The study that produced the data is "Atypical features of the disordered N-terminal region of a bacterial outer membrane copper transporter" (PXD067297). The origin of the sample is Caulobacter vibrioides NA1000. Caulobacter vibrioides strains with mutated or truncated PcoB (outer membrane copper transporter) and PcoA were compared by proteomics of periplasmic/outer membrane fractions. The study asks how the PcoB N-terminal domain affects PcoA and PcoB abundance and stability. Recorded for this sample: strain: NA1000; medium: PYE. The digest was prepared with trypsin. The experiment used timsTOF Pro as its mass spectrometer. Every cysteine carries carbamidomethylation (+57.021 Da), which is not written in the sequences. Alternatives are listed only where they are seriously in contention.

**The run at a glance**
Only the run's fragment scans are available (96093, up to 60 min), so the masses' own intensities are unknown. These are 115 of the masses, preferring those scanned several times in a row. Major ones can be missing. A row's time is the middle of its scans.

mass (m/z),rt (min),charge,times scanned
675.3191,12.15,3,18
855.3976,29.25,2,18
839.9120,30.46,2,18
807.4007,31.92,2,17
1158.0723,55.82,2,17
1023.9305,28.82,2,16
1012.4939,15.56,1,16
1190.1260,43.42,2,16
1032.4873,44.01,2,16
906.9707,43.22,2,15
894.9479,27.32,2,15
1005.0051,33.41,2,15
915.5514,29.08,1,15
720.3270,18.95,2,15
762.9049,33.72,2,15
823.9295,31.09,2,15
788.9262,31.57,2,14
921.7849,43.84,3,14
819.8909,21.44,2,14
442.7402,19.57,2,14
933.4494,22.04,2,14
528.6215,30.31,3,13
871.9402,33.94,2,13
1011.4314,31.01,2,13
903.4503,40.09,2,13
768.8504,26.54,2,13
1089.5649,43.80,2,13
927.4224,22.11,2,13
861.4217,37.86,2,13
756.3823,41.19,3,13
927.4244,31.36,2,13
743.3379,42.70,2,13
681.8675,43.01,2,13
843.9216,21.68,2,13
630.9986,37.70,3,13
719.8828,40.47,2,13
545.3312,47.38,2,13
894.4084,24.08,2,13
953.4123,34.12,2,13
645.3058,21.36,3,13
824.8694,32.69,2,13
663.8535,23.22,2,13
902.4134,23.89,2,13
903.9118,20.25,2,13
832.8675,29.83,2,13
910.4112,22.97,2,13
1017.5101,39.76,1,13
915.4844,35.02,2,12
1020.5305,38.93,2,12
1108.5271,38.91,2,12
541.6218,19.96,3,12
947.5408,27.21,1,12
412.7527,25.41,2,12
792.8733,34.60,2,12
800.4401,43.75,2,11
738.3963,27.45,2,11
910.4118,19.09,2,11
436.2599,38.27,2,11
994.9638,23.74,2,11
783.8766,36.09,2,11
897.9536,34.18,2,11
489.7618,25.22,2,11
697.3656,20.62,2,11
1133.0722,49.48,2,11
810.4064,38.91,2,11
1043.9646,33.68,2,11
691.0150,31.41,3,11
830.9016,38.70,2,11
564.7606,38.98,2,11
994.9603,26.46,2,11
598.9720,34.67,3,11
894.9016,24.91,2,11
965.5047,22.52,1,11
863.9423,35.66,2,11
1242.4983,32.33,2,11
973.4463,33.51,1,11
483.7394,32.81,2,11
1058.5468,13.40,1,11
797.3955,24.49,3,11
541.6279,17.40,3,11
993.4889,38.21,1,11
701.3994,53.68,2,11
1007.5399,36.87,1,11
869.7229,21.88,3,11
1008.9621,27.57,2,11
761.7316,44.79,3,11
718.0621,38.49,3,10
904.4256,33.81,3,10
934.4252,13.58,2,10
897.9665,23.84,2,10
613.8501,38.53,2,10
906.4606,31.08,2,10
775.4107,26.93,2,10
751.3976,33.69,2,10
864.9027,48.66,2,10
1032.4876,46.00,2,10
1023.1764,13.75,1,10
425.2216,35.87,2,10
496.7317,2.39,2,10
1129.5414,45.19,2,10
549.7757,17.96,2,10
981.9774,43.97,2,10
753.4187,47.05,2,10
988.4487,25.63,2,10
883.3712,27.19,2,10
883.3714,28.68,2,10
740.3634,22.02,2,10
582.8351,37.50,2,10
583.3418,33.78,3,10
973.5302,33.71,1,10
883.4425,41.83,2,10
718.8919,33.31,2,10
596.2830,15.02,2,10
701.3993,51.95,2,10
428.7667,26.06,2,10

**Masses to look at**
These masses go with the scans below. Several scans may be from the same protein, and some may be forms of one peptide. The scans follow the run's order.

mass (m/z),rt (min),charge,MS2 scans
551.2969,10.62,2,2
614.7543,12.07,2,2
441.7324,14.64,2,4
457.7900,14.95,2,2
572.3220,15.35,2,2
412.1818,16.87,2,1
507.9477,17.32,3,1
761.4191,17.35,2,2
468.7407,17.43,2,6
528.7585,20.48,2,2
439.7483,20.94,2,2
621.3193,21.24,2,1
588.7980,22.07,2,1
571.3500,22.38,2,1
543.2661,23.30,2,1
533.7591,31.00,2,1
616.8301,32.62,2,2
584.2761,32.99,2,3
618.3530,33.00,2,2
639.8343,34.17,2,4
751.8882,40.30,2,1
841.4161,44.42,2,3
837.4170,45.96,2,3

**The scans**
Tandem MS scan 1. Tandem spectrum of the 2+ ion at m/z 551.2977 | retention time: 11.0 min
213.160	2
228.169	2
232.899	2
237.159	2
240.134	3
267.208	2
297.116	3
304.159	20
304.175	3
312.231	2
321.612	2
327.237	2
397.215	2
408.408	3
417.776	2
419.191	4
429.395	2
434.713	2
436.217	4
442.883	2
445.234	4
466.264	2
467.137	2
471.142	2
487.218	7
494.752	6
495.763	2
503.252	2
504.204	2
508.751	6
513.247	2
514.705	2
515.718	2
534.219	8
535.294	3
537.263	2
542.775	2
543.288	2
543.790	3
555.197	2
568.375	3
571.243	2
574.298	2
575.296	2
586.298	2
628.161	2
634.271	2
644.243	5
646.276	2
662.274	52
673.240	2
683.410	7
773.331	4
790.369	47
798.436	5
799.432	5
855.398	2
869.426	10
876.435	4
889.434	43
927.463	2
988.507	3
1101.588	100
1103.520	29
Fragment annotation:
b2 213.160
internal VK 228.169
y2 304.159
b3 312.231
internal VVK 327.237
y3 419.191
y7-H2O++ 436.217
internal KQDD 487.218
y8++ 494.752
y4 534.219
p-NH3++ 542.775
b5 568.375
y5 662.274
b6 683.410
y6-NH3 773.331
y6 790.369
b7 798.436
y7 889.434
b8 927.463
y8 988.507
p 1101.588
What it could be:
1. LVVKQDDER: 99%
From: Glutathione reductase (CCNA_02387, A0A0H3C9N8)

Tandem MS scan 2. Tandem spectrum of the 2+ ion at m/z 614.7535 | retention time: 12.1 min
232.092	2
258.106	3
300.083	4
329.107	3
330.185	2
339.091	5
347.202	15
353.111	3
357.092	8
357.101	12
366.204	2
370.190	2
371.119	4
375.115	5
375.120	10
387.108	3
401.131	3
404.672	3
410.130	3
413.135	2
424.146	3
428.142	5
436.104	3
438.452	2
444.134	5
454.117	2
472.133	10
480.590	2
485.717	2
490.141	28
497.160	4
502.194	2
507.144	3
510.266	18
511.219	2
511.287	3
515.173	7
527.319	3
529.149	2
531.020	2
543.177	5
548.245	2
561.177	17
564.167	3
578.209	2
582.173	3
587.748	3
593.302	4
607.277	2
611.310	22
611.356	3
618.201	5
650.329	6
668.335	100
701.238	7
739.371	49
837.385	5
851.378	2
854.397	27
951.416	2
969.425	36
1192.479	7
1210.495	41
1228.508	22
Fragment annotation:
a3 232.092
y3 347.202
b4-H2O 357.101
y7++ 370.190
b4 375.115
b5-H2O 472.133
b5 490.141
y4 510.266
b6 561.177
y5-H2O 593.302
y5 611.310
b7 618.201
y6-H2O 650.329
y6 668.335
b8-H2O 701.238
y7 739.371
y8 854.397
y9-H2O 951.416
y9 969.425
p 1228.508
What it could be:
1. DGSDDAGTYTAR: 90%
From: Glutathione reductase (CCNA_02387, A0A0H3C9N8)

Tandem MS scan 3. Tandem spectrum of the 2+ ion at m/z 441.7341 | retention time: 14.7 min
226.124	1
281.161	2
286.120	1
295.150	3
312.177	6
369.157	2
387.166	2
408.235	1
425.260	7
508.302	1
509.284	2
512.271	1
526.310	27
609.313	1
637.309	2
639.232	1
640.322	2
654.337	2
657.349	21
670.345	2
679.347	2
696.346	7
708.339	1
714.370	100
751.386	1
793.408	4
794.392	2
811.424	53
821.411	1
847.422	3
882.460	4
Fragment annotation:
internal PGM 286.120
y2-NH3 295.150
y2 312.177
internal PGMT 387.166
y3-NH3 408.235
y3 425.260
y4-H2O 508.302
y4-NH3 509.284
y4 526.310
internal PGMTLH 637.309
y5-NH3 640.322
y5 657.349
y6 714.370
y7-H2O 793.408
y7-NH3 794.392
y7 811.424
p 882.460
What it could be:
1. APGMTLHR: 99%
From: Cytochrome c oxidase subunit 1 (coxA, A0A0H3CDH9)

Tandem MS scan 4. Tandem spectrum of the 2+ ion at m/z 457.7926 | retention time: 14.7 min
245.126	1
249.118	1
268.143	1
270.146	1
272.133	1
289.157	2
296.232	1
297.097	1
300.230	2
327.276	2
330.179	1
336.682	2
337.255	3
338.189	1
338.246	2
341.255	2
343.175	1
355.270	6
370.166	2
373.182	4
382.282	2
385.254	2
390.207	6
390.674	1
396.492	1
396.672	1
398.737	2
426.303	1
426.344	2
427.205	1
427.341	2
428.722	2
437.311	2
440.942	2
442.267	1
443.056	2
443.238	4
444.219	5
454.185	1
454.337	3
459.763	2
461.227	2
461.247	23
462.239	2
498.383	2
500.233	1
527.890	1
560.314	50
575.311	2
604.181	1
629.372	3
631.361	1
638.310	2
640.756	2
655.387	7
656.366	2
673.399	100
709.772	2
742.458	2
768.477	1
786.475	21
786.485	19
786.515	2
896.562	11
Fragment annotation:
y3-NH3 272.133
y3 289.157
a3 327.276
b3-H2O 337.255
b3-NH3 338.246
b3 355.270
y4-NH3 373.182
y4 390.207
a4 426.344
b4-NH3 437.311
y5-H2O 443.238
y5-NH3 444.219
b4 454.337
y5 461.247
y6 560.314
y7-H2O 655.387
y7-NH3 656.366
y7 673.399
y8-H2O 768.477
y8 786.485
What it could be:
1. KILVATGGR: 99%
From: Glutathione reductase (CCNA_02387, A0A0H3C9N8)

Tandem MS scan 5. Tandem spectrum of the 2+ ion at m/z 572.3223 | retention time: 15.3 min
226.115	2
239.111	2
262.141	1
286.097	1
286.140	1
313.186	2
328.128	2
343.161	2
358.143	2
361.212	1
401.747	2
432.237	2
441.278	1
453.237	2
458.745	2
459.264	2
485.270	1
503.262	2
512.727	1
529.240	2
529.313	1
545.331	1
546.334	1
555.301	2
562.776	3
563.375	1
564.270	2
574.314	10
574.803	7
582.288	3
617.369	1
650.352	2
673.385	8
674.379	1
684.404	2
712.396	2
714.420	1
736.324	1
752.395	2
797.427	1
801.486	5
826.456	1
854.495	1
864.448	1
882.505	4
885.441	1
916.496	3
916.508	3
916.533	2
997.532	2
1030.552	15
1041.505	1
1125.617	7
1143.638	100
Fragment annotation:
y2 262.141
internal AVD 286.140
internal GAIA 313.186
b3 343.161
y3 361.212
y4 432.237
b4-H2O 453.237
y5 545.331
b6-NH3 582.288
y7 673.385
a7 684.404
b7 712.396
y8 801.486
b9 882.505
y9 916.508
b10 997.532
y10 1030.552
p 1143.638
What it could be:
1. LNDKGAIAVDK: 99%
From: Glutathione reductase (CCNA_02387, A0A0H3C9N8)

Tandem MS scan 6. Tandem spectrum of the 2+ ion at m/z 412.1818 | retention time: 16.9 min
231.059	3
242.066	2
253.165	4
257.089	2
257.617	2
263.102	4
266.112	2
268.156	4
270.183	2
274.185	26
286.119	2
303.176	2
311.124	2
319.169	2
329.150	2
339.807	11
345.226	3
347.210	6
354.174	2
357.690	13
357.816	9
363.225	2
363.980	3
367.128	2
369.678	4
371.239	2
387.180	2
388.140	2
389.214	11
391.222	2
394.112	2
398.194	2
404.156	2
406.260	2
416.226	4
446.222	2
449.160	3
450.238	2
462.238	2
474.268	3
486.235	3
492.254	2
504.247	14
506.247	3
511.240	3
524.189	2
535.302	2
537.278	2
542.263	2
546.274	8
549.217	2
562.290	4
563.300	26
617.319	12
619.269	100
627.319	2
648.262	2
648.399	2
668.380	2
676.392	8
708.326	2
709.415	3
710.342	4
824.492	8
Fragment annotation:
internal DD 231.059
internal FD 263.102
y2 274.185
y3 389.214
y4-H2O 486.235
y4 504.247
y5 619.269
What it could be:
1. GFDDDVR: 98%
From: Glutathione reductase (CCNA_02387, A0A0H3C9N8)

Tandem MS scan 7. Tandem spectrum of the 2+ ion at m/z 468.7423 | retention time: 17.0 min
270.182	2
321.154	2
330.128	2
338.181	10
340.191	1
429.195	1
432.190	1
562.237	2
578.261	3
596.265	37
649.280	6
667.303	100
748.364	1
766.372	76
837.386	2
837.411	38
Fragment annotation:
b3 270.182
y2-NH3 321.154
internal AEE 330.128
y2 338.181
internal VAEE 429.195
y4-H2O 578.261
y4 596.265
y5 667.303
y6-H2O 748.364
y6 766.372
y7 837.411
What it could be:
1. VAVAEEYR: 99%
From: Glutathione reductase (CCNA_02387, A0A0H3C9N8)

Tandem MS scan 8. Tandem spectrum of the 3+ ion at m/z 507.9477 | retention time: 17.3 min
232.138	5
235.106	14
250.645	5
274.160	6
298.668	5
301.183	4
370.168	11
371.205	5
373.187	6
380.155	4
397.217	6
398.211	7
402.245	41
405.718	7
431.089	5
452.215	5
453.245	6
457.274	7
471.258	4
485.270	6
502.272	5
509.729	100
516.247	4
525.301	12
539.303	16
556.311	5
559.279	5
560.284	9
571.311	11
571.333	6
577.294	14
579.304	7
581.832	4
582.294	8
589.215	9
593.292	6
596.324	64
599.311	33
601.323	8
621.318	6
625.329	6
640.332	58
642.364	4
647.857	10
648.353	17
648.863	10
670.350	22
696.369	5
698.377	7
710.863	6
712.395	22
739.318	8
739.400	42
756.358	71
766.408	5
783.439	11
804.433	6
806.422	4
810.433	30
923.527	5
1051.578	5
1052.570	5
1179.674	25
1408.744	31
Relative to scan 5, this peptide measures about 378.19 Da heavier. Shared peaks include that scan's b7. Shifted by that mass: scan 5's y2 to 640.332 (y5 here), y3 to 739.400 (y6 here), y4 to 810.433 (y7 here), y5 to 923.527 (y8 here), y7 to 1051.578 (y10 here).
Fragment annotation:
y7++ 405.718
b4-H2O 453.245
b4 471.258
p-NH3+++ 502.272
y4 525.301
y11-NH3++ 581.832
b6-NH3 582.294
b6 599.311
y5 640.332
y12++ 647.857
y13-NH3++ 696.369
b7 712.395
y6 739.400
b8-NH3 766.408
b8 783.439
y7 810.433
y8 923.527
y10 1051.578
y11 1179.674
y13 1408.744
What it could be:
1. LNDKGAIAVDKYSK: 99%
From: Glutathione reductase (CCNA_02387, A0A0H3C9N8)

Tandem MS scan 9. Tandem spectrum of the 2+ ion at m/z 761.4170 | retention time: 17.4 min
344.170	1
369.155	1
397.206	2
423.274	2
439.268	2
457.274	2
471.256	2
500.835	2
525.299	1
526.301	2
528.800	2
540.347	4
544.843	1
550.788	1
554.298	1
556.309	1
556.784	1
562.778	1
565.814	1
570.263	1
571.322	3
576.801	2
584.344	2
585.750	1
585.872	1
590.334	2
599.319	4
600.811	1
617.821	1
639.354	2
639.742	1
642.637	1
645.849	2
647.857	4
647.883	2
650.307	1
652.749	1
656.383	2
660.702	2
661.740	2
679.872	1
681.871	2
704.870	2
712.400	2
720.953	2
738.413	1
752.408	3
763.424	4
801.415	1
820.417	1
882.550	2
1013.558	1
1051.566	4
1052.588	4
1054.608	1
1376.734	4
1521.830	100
Same neutral mass as scan 8, in a different charge state and at about the same time. Shared peaks include scan 8's b4, b6, b7, y4, y10 and y12++.
Fragment annotation:
y3 397.206
b4 471.256
y4 525.299
y10++ 526.301
y11++ 590.334
b6 599.319
y12++ 647.857
y13++ 704.870
b7 712.400
p-H2O++ 752.408
y10 1051.566
p 1521.830
What it could be:
1. LNDKGAIAVDKYSK: 90%
From: Glutathione reductase (CCNA_02387, A0A0H3C9N8)

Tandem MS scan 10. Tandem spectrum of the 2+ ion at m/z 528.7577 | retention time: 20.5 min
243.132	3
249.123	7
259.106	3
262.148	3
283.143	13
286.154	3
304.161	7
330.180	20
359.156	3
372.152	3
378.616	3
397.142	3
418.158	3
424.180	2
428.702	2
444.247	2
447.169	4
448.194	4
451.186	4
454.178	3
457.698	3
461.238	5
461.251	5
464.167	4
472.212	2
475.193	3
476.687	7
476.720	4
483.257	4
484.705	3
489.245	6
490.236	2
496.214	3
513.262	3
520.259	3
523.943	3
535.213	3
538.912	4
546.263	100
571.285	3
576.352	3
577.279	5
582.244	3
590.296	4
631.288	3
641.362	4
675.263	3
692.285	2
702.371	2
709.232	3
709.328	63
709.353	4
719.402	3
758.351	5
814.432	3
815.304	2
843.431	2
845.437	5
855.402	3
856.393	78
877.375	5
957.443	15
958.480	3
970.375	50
Fragment annotation:
internal TF 249.123
y2-H2O 286.154
y2 304.161
b3-H2O 330.180
internal GGQE 372.152
y7++ 428.702
y4-NH3 472.212
y4 489.245
y5 546.263
y6 709.328
y7 856.393
y8 957.443
What it could be:
1. VTFYGGQER: 99%
From: Glutathione reductase (CCNA_02387, A0A0H3C9N8)

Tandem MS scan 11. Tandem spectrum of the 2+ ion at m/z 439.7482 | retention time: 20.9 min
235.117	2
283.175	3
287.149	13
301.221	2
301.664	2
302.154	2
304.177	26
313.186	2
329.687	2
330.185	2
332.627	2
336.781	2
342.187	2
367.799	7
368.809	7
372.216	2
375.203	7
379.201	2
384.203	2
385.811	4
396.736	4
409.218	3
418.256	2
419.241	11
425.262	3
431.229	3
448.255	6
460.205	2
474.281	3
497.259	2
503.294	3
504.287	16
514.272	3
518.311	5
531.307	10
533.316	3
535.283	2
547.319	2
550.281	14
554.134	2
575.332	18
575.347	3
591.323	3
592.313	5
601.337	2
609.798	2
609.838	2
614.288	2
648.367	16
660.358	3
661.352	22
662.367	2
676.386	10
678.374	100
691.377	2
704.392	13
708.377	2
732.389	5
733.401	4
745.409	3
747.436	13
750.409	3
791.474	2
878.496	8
Fragment annotation:
internal FR 304.177
b3-H2O 330.185
y3 375.203
p-NH3++ 431.229
b4 504.287
y4-NH3 514.272
y4 531.307
b5 601.337
y5-NH3 661.352
y5 678.374
a6 704.392
b6 732.389
y6 791.474
What it could be:
1. SIFRPMK: 99%
From: Glutathione reductase (CCNA_02387, A0A0H3C9N8)
Probable co-eluting peptide: DSTGVMIR [z=2] - y3 419.241, b5 460.205, y4 518.311, y5 575.332

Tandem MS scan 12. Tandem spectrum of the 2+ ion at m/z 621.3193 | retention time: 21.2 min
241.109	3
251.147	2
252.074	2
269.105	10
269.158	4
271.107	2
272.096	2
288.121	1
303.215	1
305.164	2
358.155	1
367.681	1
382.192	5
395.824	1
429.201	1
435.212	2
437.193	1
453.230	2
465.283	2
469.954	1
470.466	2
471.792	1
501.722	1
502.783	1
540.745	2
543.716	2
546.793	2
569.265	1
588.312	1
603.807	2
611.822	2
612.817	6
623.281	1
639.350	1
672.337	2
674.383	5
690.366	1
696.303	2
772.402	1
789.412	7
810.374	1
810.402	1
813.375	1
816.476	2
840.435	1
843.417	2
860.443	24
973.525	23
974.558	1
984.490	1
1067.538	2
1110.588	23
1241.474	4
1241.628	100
Fragment annotation:
a2 241.109
b2 269.105
y2 303.215
b3 382.192
internal LADE 429.201
b4-H2O 435.212
b4 453.230
y9-H2O++ 546.793
p-NH3++ 612.817
y5 674.383
y6 789.412
b7 810.374
y7-NH3 843.417
y7 860.443
y8 973.525
b9 1067.538
y9 1110.588
p 1241.628
What it could be:
1. MHLADELEKR: 99%
From: Glutathione reductase (CCNA_02387, A0A0H3C9N8)

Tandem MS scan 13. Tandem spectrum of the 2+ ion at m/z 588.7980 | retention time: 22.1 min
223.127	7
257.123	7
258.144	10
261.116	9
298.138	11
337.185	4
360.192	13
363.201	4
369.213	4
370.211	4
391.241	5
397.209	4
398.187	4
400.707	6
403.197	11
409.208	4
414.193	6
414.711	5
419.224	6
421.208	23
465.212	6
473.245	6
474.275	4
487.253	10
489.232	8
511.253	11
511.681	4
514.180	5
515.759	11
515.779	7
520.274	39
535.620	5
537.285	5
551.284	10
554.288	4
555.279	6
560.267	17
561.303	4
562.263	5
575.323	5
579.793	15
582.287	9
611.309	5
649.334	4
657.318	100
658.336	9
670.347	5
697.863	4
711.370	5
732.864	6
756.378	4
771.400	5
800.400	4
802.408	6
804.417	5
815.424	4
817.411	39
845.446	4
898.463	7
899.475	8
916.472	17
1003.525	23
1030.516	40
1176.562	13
Fragment annotation:
b2 258.144
y4 261.116
internal PAE 298.138
y5 360.192
internal VPAE 397.209
b3-H2O 403.197
b7++ 409.208
b3 421.208
b9++ 487.253
y6 489.232
internal PAEVGG 511.253
b10++ 515.759
b4 520.274
b11++ 551.284
y7 560.267
p-H2O++ 579.793
y8 657.318
b6-H2O 670.347
y9 756.378
b7 817.411
b8-H2O 898.463
b8-H2O 13C 899.475
b8 916.472
b10 1030.516
What it could be:
1. EKYVPAEVGGAG: 99%
From: Glutathione reductase (CCNA_02387, A0A0H3C9N8)

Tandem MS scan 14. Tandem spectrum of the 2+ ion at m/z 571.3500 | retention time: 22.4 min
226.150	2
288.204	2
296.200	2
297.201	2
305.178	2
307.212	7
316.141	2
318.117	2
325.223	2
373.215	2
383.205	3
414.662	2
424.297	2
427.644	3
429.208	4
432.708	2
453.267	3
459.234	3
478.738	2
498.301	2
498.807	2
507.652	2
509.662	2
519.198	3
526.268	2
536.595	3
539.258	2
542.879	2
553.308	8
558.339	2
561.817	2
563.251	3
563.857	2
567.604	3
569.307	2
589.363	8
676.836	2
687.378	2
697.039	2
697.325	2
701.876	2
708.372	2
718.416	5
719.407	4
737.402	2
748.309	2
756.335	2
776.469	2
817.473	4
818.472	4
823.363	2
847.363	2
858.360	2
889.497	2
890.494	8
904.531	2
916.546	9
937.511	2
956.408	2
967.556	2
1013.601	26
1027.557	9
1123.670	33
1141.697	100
Fragment annotation:
y2 288.204
b3-H2O 307.212
b3 325.223
b4 424.297
y9-H2O++ 498.301
y9-H2O++ 13C 498.807
y5 589.363
y6 718.416
y7 817.473
y7 13C 818.472
y8 916.546
y9 1013.601
p 1141.697
What it could be:
1. KPVVETTVLR: 99%
From: Metal-dependent hydrolase (CCNA_02012, A0A0H3C8R5)

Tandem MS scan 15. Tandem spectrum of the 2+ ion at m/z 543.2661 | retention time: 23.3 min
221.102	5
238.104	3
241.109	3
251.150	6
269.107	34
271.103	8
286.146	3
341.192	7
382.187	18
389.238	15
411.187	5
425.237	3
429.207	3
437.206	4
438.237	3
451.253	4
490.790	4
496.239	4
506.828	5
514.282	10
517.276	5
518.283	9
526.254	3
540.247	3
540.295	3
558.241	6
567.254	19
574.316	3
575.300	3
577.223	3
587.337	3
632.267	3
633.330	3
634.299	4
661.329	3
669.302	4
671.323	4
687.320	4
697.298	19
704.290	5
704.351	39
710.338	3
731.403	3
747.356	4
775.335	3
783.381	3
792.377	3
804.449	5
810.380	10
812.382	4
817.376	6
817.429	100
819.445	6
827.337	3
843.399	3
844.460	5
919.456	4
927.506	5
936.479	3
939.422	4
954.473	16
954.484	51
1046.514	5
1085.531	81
Against scan 12, the neutral mass is about 156.11 Da lighter. Recurring here: scan 12's b2, b3 and b7. Shifted by that mass: that scan's y5 to 518.283 (y4 here), y7 to 704.351 (y6 here), y8 to 817.429 (y7 here), y9 to 954.484 (y8 here).
Fragment annotation:
a2 241.109
internal HL 251.150
b2 269.107
b3 382.187
y3 389.238
y4 518.283
a6 669.302
y6-NH3 687.320
b6 697.298
y6 704.351
b7-H2O 792.377
b7 810.380
y7 817.429
y8-H2O 936.479
b8 939.422
y8 954.484
p 1085.531
What it could be:
1. MHLADELEK: 99%
From: Glutathione reductase (CCNA_02387, A0A0H3C9N8)

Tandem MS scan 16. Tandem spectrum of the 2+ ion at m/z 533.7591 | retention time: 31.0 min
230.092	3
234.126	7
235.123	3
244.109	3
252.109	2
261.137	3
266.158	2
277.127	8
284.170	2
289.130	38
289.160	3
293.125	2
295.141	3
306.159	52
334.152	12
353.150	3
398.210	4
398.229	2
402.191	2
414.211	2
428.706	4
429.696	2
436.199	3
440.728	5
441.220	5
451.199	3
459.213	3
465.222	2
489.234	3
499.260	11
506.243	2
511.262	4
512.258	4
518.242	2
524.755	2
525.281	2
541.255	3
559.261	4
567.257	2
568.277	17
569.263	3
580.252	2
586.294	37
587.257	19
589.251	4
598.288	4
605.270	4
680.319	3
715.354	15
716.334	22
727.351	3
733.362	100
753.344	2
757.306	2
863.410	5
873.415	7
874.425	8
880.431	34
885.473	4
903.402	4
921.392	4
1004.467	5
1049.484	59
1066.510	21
Fragment annotation:
internal NH 252.109
y2-H2O 266.158
y2 284.170
internal FF 295.141
a2 306.159
b2 334.152
y3 398.210
y4 499.260
p-H2O++ 524.755
y5-H2O 568.277
y5-NH3 569.263
y5 586.294
y6-H2O 715.354
y6-NH3 716.334
y6 733.362
y7-NH3 863.410
y7 880.431
p 1066.510
What it could be:
1. WFFSTNHK: 99%
From: Cytochrome c oxidase subunit 1 (coxA, A0A0H3CDH9)

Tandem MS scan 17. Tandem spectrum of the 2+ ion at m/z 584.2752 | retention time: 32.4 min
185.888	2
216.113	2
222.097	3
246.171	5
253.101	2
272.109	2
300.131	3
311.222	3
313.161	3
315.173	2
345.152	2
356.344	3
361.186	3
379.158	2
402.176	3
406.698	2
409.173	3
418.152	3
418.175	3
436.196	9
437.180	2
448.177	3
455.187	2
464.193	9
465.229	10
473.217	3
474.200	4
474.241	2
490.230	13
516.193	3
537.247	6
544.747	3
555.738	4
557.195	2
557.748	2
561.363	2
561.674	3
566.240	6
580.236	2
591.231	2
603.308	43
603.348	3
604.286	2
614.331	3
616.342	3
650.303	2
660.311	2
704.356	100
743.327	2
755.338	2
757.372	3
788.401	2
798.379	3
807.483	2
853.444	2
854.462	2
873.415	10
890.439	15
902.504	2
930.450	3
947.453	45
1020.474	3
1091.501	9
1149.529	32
Fragment annotation:
y3 361.186
a4 436.196
b4 464.193
y8-H2O++ 465.229
y8++ 474.241
y4 490.230
y5 603.308
b6-H2O 660.311
y6 704.356
y7-NH3 873.415
y7 890.439
y8 947.453
What it could be:
1. GYGWTIEDAR: 99%
From: Glutathione reductase (CCNA_02387, A0A0H3C9N8)

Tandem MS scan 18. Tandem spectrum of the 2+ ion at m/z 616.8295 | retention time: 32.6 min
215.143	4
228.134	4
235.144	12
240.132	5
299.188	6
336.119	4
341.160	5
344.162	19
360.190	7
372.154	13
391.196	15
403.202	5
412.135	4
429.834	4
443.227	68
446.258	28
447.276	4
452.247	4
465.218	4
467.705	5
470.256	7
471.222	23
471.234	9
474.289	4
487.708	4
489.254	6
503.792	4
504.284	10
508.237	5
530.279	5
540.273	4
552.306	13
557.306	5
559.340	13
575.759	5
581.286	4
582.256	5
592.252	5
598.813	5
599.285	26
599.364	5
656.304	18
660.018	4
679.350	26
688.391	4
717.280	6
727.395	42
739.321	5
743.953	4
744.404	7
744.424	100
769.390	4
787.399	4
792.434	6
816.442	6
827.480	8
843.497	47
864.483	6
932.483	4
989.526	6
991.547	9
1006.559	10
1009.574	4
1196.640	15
Fragment annotation:
internal VQ 228.134
internal PYV 360.190
b3-H2O 372.154
internal YVQ 391.196
y4 446.258
b4-H2O 471.222
y9++ 503.792
y10++ 552.306
y5 559.340
b5-H2O 599.285
b6-H2O 656.304
y7-NH3 727.395
y7 744.424
b7-H2O 769.390
b7 787.399
y8 843.497
y9-NH3 989.526
y9 1006.559
What it could be:
1. EPYVQGLGLEK: 99%
From: Glutathione reductase (CCNA_02387, A0A0H3C9N8)

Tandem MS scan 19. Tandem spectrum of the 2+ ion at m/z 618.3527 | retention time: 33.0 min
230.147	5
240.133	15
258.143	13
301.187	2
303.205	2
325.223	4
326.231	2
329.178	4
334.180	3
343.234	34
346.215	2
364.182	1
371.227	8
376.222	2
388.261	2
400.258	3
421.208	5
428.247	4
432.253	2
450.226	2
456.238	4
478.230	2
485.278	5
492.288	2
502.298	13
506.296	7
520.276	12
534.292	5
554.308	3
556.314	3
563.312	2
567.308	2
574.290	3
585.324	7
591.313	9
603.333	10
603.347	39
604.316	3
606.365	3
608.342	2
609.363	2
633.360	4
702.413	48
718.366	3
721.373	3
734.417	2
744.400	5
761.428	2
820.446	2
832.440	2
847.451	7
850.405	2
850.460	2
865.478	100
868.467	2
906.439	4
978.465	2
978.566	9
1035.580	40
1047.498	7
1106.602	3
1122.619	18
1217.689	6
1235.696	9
Fragment annotation:
a3 230.147
b3-H2O 240.133
b3 258.143
a4 343.234
b4 371.227
internal IYV 376.222
y3 388.261
internal SGIY 421.208
internal VTNL 428.247
internal YVTN 478.230
y4-NH3 485.278
y4 502.298
a5 506.296
b5 534.292
y5-H2O 585.324
y5 603.347
b6 633.360
y6 702.413
b7 734.417
y7-H2O 847.451
y7 865.478
y8 978.566
y9 1035.580
y10 1122.619
p 1235.696
What it could be:
1. LSGIYVTNLQK: 99%
From: Glutathione reductase (CCNA_02387, A0A0H3C9N8)

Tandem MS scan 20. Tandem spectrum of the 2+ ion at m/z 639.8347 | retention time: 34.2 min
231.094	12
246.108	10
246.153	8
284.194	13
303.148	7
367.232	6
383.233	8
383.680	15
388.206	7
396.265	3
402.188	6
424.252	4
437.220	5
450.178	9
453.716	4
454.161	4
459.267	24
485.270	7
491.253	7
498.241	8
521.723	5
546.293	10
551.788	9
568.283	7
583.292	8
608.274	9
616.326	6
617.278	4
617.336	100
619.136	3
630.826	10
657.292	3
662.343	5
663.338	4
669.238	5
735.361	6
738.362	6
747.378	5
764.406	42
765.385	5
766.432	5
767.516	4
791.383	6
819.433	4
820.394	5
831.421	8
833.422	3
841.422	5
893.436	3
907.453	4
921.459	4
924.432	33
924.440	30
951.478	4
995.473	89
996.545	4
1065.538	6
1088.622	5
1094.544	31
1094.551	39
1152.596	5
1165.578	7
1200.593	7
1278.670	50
Fragment annotation:
y2 246.153
b3 284.194
internal ACFA 450.178
y8-H2O++ 453.716
y4 459.267
y9++ 498.241
y5 546.293
y11++ 583.292
y6 617.336
p-H2O++ 630.826
b6 662.343
y7-NH3 747.378
y7 764.406
b8 820.394
y8 924.432
y9 995.473
y10 1094.544
y11 1165.578
What it could be:
1. IAVACFASNVAR: 99%
From: Metal-dependent hydrolase (CCNA_02012, A0A0H3C8R5)

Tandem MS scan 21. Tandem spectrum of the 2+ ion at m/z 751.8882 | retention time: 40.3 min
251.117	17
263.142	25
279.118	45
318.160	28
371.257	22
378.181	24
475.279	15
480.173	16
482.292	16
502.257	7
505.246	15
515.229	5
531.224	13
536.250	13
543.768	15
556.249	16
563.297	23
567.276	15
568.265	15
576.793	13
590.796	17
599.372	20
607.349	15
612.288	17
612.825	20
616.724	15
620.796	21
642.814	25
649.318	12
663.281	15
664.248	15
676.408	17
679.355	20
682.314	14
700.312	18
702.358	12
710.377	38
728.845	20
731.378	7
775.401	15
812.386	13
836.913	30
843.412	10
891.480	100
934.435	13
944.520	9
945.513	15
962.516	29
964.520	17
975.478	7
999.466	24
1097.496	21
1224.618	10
Fragment annotation:
a2 251.117
b2 279.118
b3 378.181
y4 475.279
y10++ 563.297
b5 612.288
y11++ 612.825
y8 891.480
y9-H2O 944.520
y9 962.516
b10-H2O 1097.496
What it could be:
1. FMVYASEVTSQLK: 90%
From: Glutathione reductase (CCNA_02387, A0A0H3C9N8)

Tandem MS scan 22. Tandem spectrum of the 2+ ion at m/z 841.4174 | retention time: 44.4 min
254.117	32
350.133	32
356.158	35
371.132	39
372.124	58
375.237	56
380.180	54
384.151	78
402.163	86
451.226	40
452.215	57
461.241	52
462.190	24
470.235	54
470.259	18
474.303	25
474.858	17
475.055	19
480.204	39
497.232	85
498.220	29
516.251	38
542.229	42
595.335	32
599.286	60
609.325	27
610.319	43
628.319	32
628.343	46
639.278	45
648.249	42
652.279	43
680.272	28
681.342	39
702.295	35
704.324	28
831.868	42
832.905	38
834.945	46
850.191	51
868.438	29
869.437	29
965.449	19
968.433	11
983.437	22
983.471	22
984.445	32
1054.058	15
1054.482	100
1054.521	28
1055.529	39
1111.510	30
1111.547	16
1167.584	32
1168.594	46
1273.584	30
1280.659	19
Fragment annotation:
y3 375.237
b4-H2O 384.151
b4 402.163
y4 474.303
b5-H2O 497.232
b5-NH3 498.220
b6-H2O 610.319
b6 628.319
p-NH3++ 832.905
y7 868.438
y7 13C 869.437
y8-H2O 965.449
y8 983.471
y9 1054.482
y10 1167.584
y10 13C 1168.594
y11 1280.659
What it could be:
1. EGNTLLADCSFVSLR: 99%
From: Acetyltransferase (CCNA_00410, A0A0H3C4I8)

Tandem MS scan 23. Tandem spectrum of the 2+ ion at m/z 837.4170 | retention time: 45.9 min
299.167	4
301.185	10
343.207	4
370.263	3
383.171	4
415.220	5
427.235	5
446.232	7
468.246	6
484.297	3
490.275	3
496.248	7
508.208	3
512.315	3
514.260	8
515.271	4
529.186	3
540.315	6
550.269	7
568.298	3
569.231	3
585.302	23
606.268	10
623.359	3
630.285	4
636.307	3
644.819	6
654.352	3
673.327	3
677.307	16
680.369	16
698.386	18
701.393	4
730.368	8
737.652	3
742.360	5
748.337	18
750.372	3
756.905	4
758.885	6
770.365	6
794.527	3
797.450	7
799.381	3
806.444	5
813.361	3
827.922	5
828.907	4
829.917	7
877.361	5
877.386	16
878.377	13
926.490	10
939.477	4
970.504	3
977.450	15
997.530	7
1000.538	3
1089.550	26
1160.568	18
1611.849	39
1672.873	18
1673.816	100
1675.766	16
Fragment annotation:
y4 446.232
b6-H2O 496.248
b6 514.260
b7 585.302
y5 606.268
y12-NH3++ 636.307
y12++ 644.819
y13++ 673.327
y6 677.307
b8-H2O 680.369
b8 698.386
y7 748.337
b9 797.450
p-NH3++ 828.907
y8 877.386
b10 926.490
b11 997.530
y10 1089.550
y11 1160.568
p 1673.816
What it could be:
1. SAGLGQALVEAACEAAR: 99%
From: Acetyltransferase (CCNA_00410, A0A0H3C4I8)

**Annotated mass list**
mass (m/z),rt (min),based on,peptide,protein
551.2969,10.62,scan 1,LVVKQDDER,Glutathione reductase (A0A0H3C9N8)
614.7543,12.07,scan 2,DGSDDAGTYTAR,Glutathione reductase (A0A0H3C9N8)
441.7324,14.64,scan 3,APGMTLHR,coxA
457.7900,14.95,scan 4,KILVATGGR,Glutathione reductase (A0A0H3C9N8)
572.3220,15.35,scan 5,LNDKGAIAVDK,Glutathione reductase (A0A0H3C9N8)
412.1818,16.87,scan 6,GFDDDVR,Glutathione reductase (A0A0H3C9N8)
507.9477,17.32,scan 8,LNDKGAIAVDKYSK,Glutathione reductase (A0A0H3C9N8)
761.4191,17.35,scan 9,LNDKGAIAVDKYSK,Glutathione reductase (A0A0H3C9N8)
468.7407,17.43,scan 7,VAVAEEYR,Glutathione reductase (A0A0H3C9N8)
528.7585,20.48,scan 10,VTFYGGQER,Glutathione reductase (A0A0H3C9N8)
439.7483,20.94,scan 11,SIFRPMK,Glutathione reductase (A0A0H3C9N8)
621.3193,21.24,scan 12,MHLADELEKR,Glutathione reductase (A0A0H3C9N8)
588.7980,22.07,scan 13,EKYVPAEVGGAG,Glutathione reductase (A0A0H3C9N8)
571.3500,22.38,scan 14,KPVVETTVLR,Metal-dependent hydrolase (A0A0H3C8R5)
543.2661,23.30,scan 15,MHLADELEK,Glutathione reductase (A0A0H3C9N8)
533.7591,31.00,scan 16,WFFSTNHK,coxA
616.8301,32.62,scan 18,EPYVQGLGLEK,Glutathione reductase (A0A0H3C9N8)
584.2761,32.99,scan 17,GYGWTIEDAR,Glutathione reductase (A0A0H3C9N8)
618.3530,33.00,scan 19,LSGIYVTNLQK,Glutathione reductase (A0A0H3C9N8)
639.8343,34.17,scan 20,IAVACFASNVAR,Metal-dependent hydrolase (A0A0H3C8R5)
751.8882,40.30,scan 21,FMVYASEVTSQLK,Glutathione reductase (A0A0H3C9N8)
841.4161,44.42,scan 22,EGNTLLADCSFVSLR,Acetyltransferase (A0A0H3C4I8)
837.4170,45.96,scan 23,SAGLGQALVEAACEAAR,Acetyltransferase (A0A0H3C4I8)

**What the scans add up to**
- Scans 1, 2, 4, 5, 6, 7, 8, 9, 10, 11, 12, 13, 15, 17, 18, 19 and 21: 16 peptides of Glutathione reductase (CCNA_02387, A0A0H3C9N8). These scans cover residues 31-38, 53-65, 69-78, 95-105, 129-149, 212-228, 271-281, 286-299, 377-392, 397-405 and 455-466 of its 466 residues.
- Scans 3 and 16: 2 peptides of Cytochrome c oxidase subunit 1 (coxA, A0A0H3CDH9). These scans cover residues 24-31 and 207-214 of its 552 residues.
- Scans 14 and 20: 2 peptides of Metal-dependent hydrolase (CCNA_02012, A0A0H3C8R5). These scans cover residues 231-242 and 549-558 of its 559 residues.
- Scans 22 and 23: 2 peptides of Acetyltransferase (CCNA_00410, A0A0H3C4I8). These scans cover residues 49-63 and 97-113 of its 176 residues.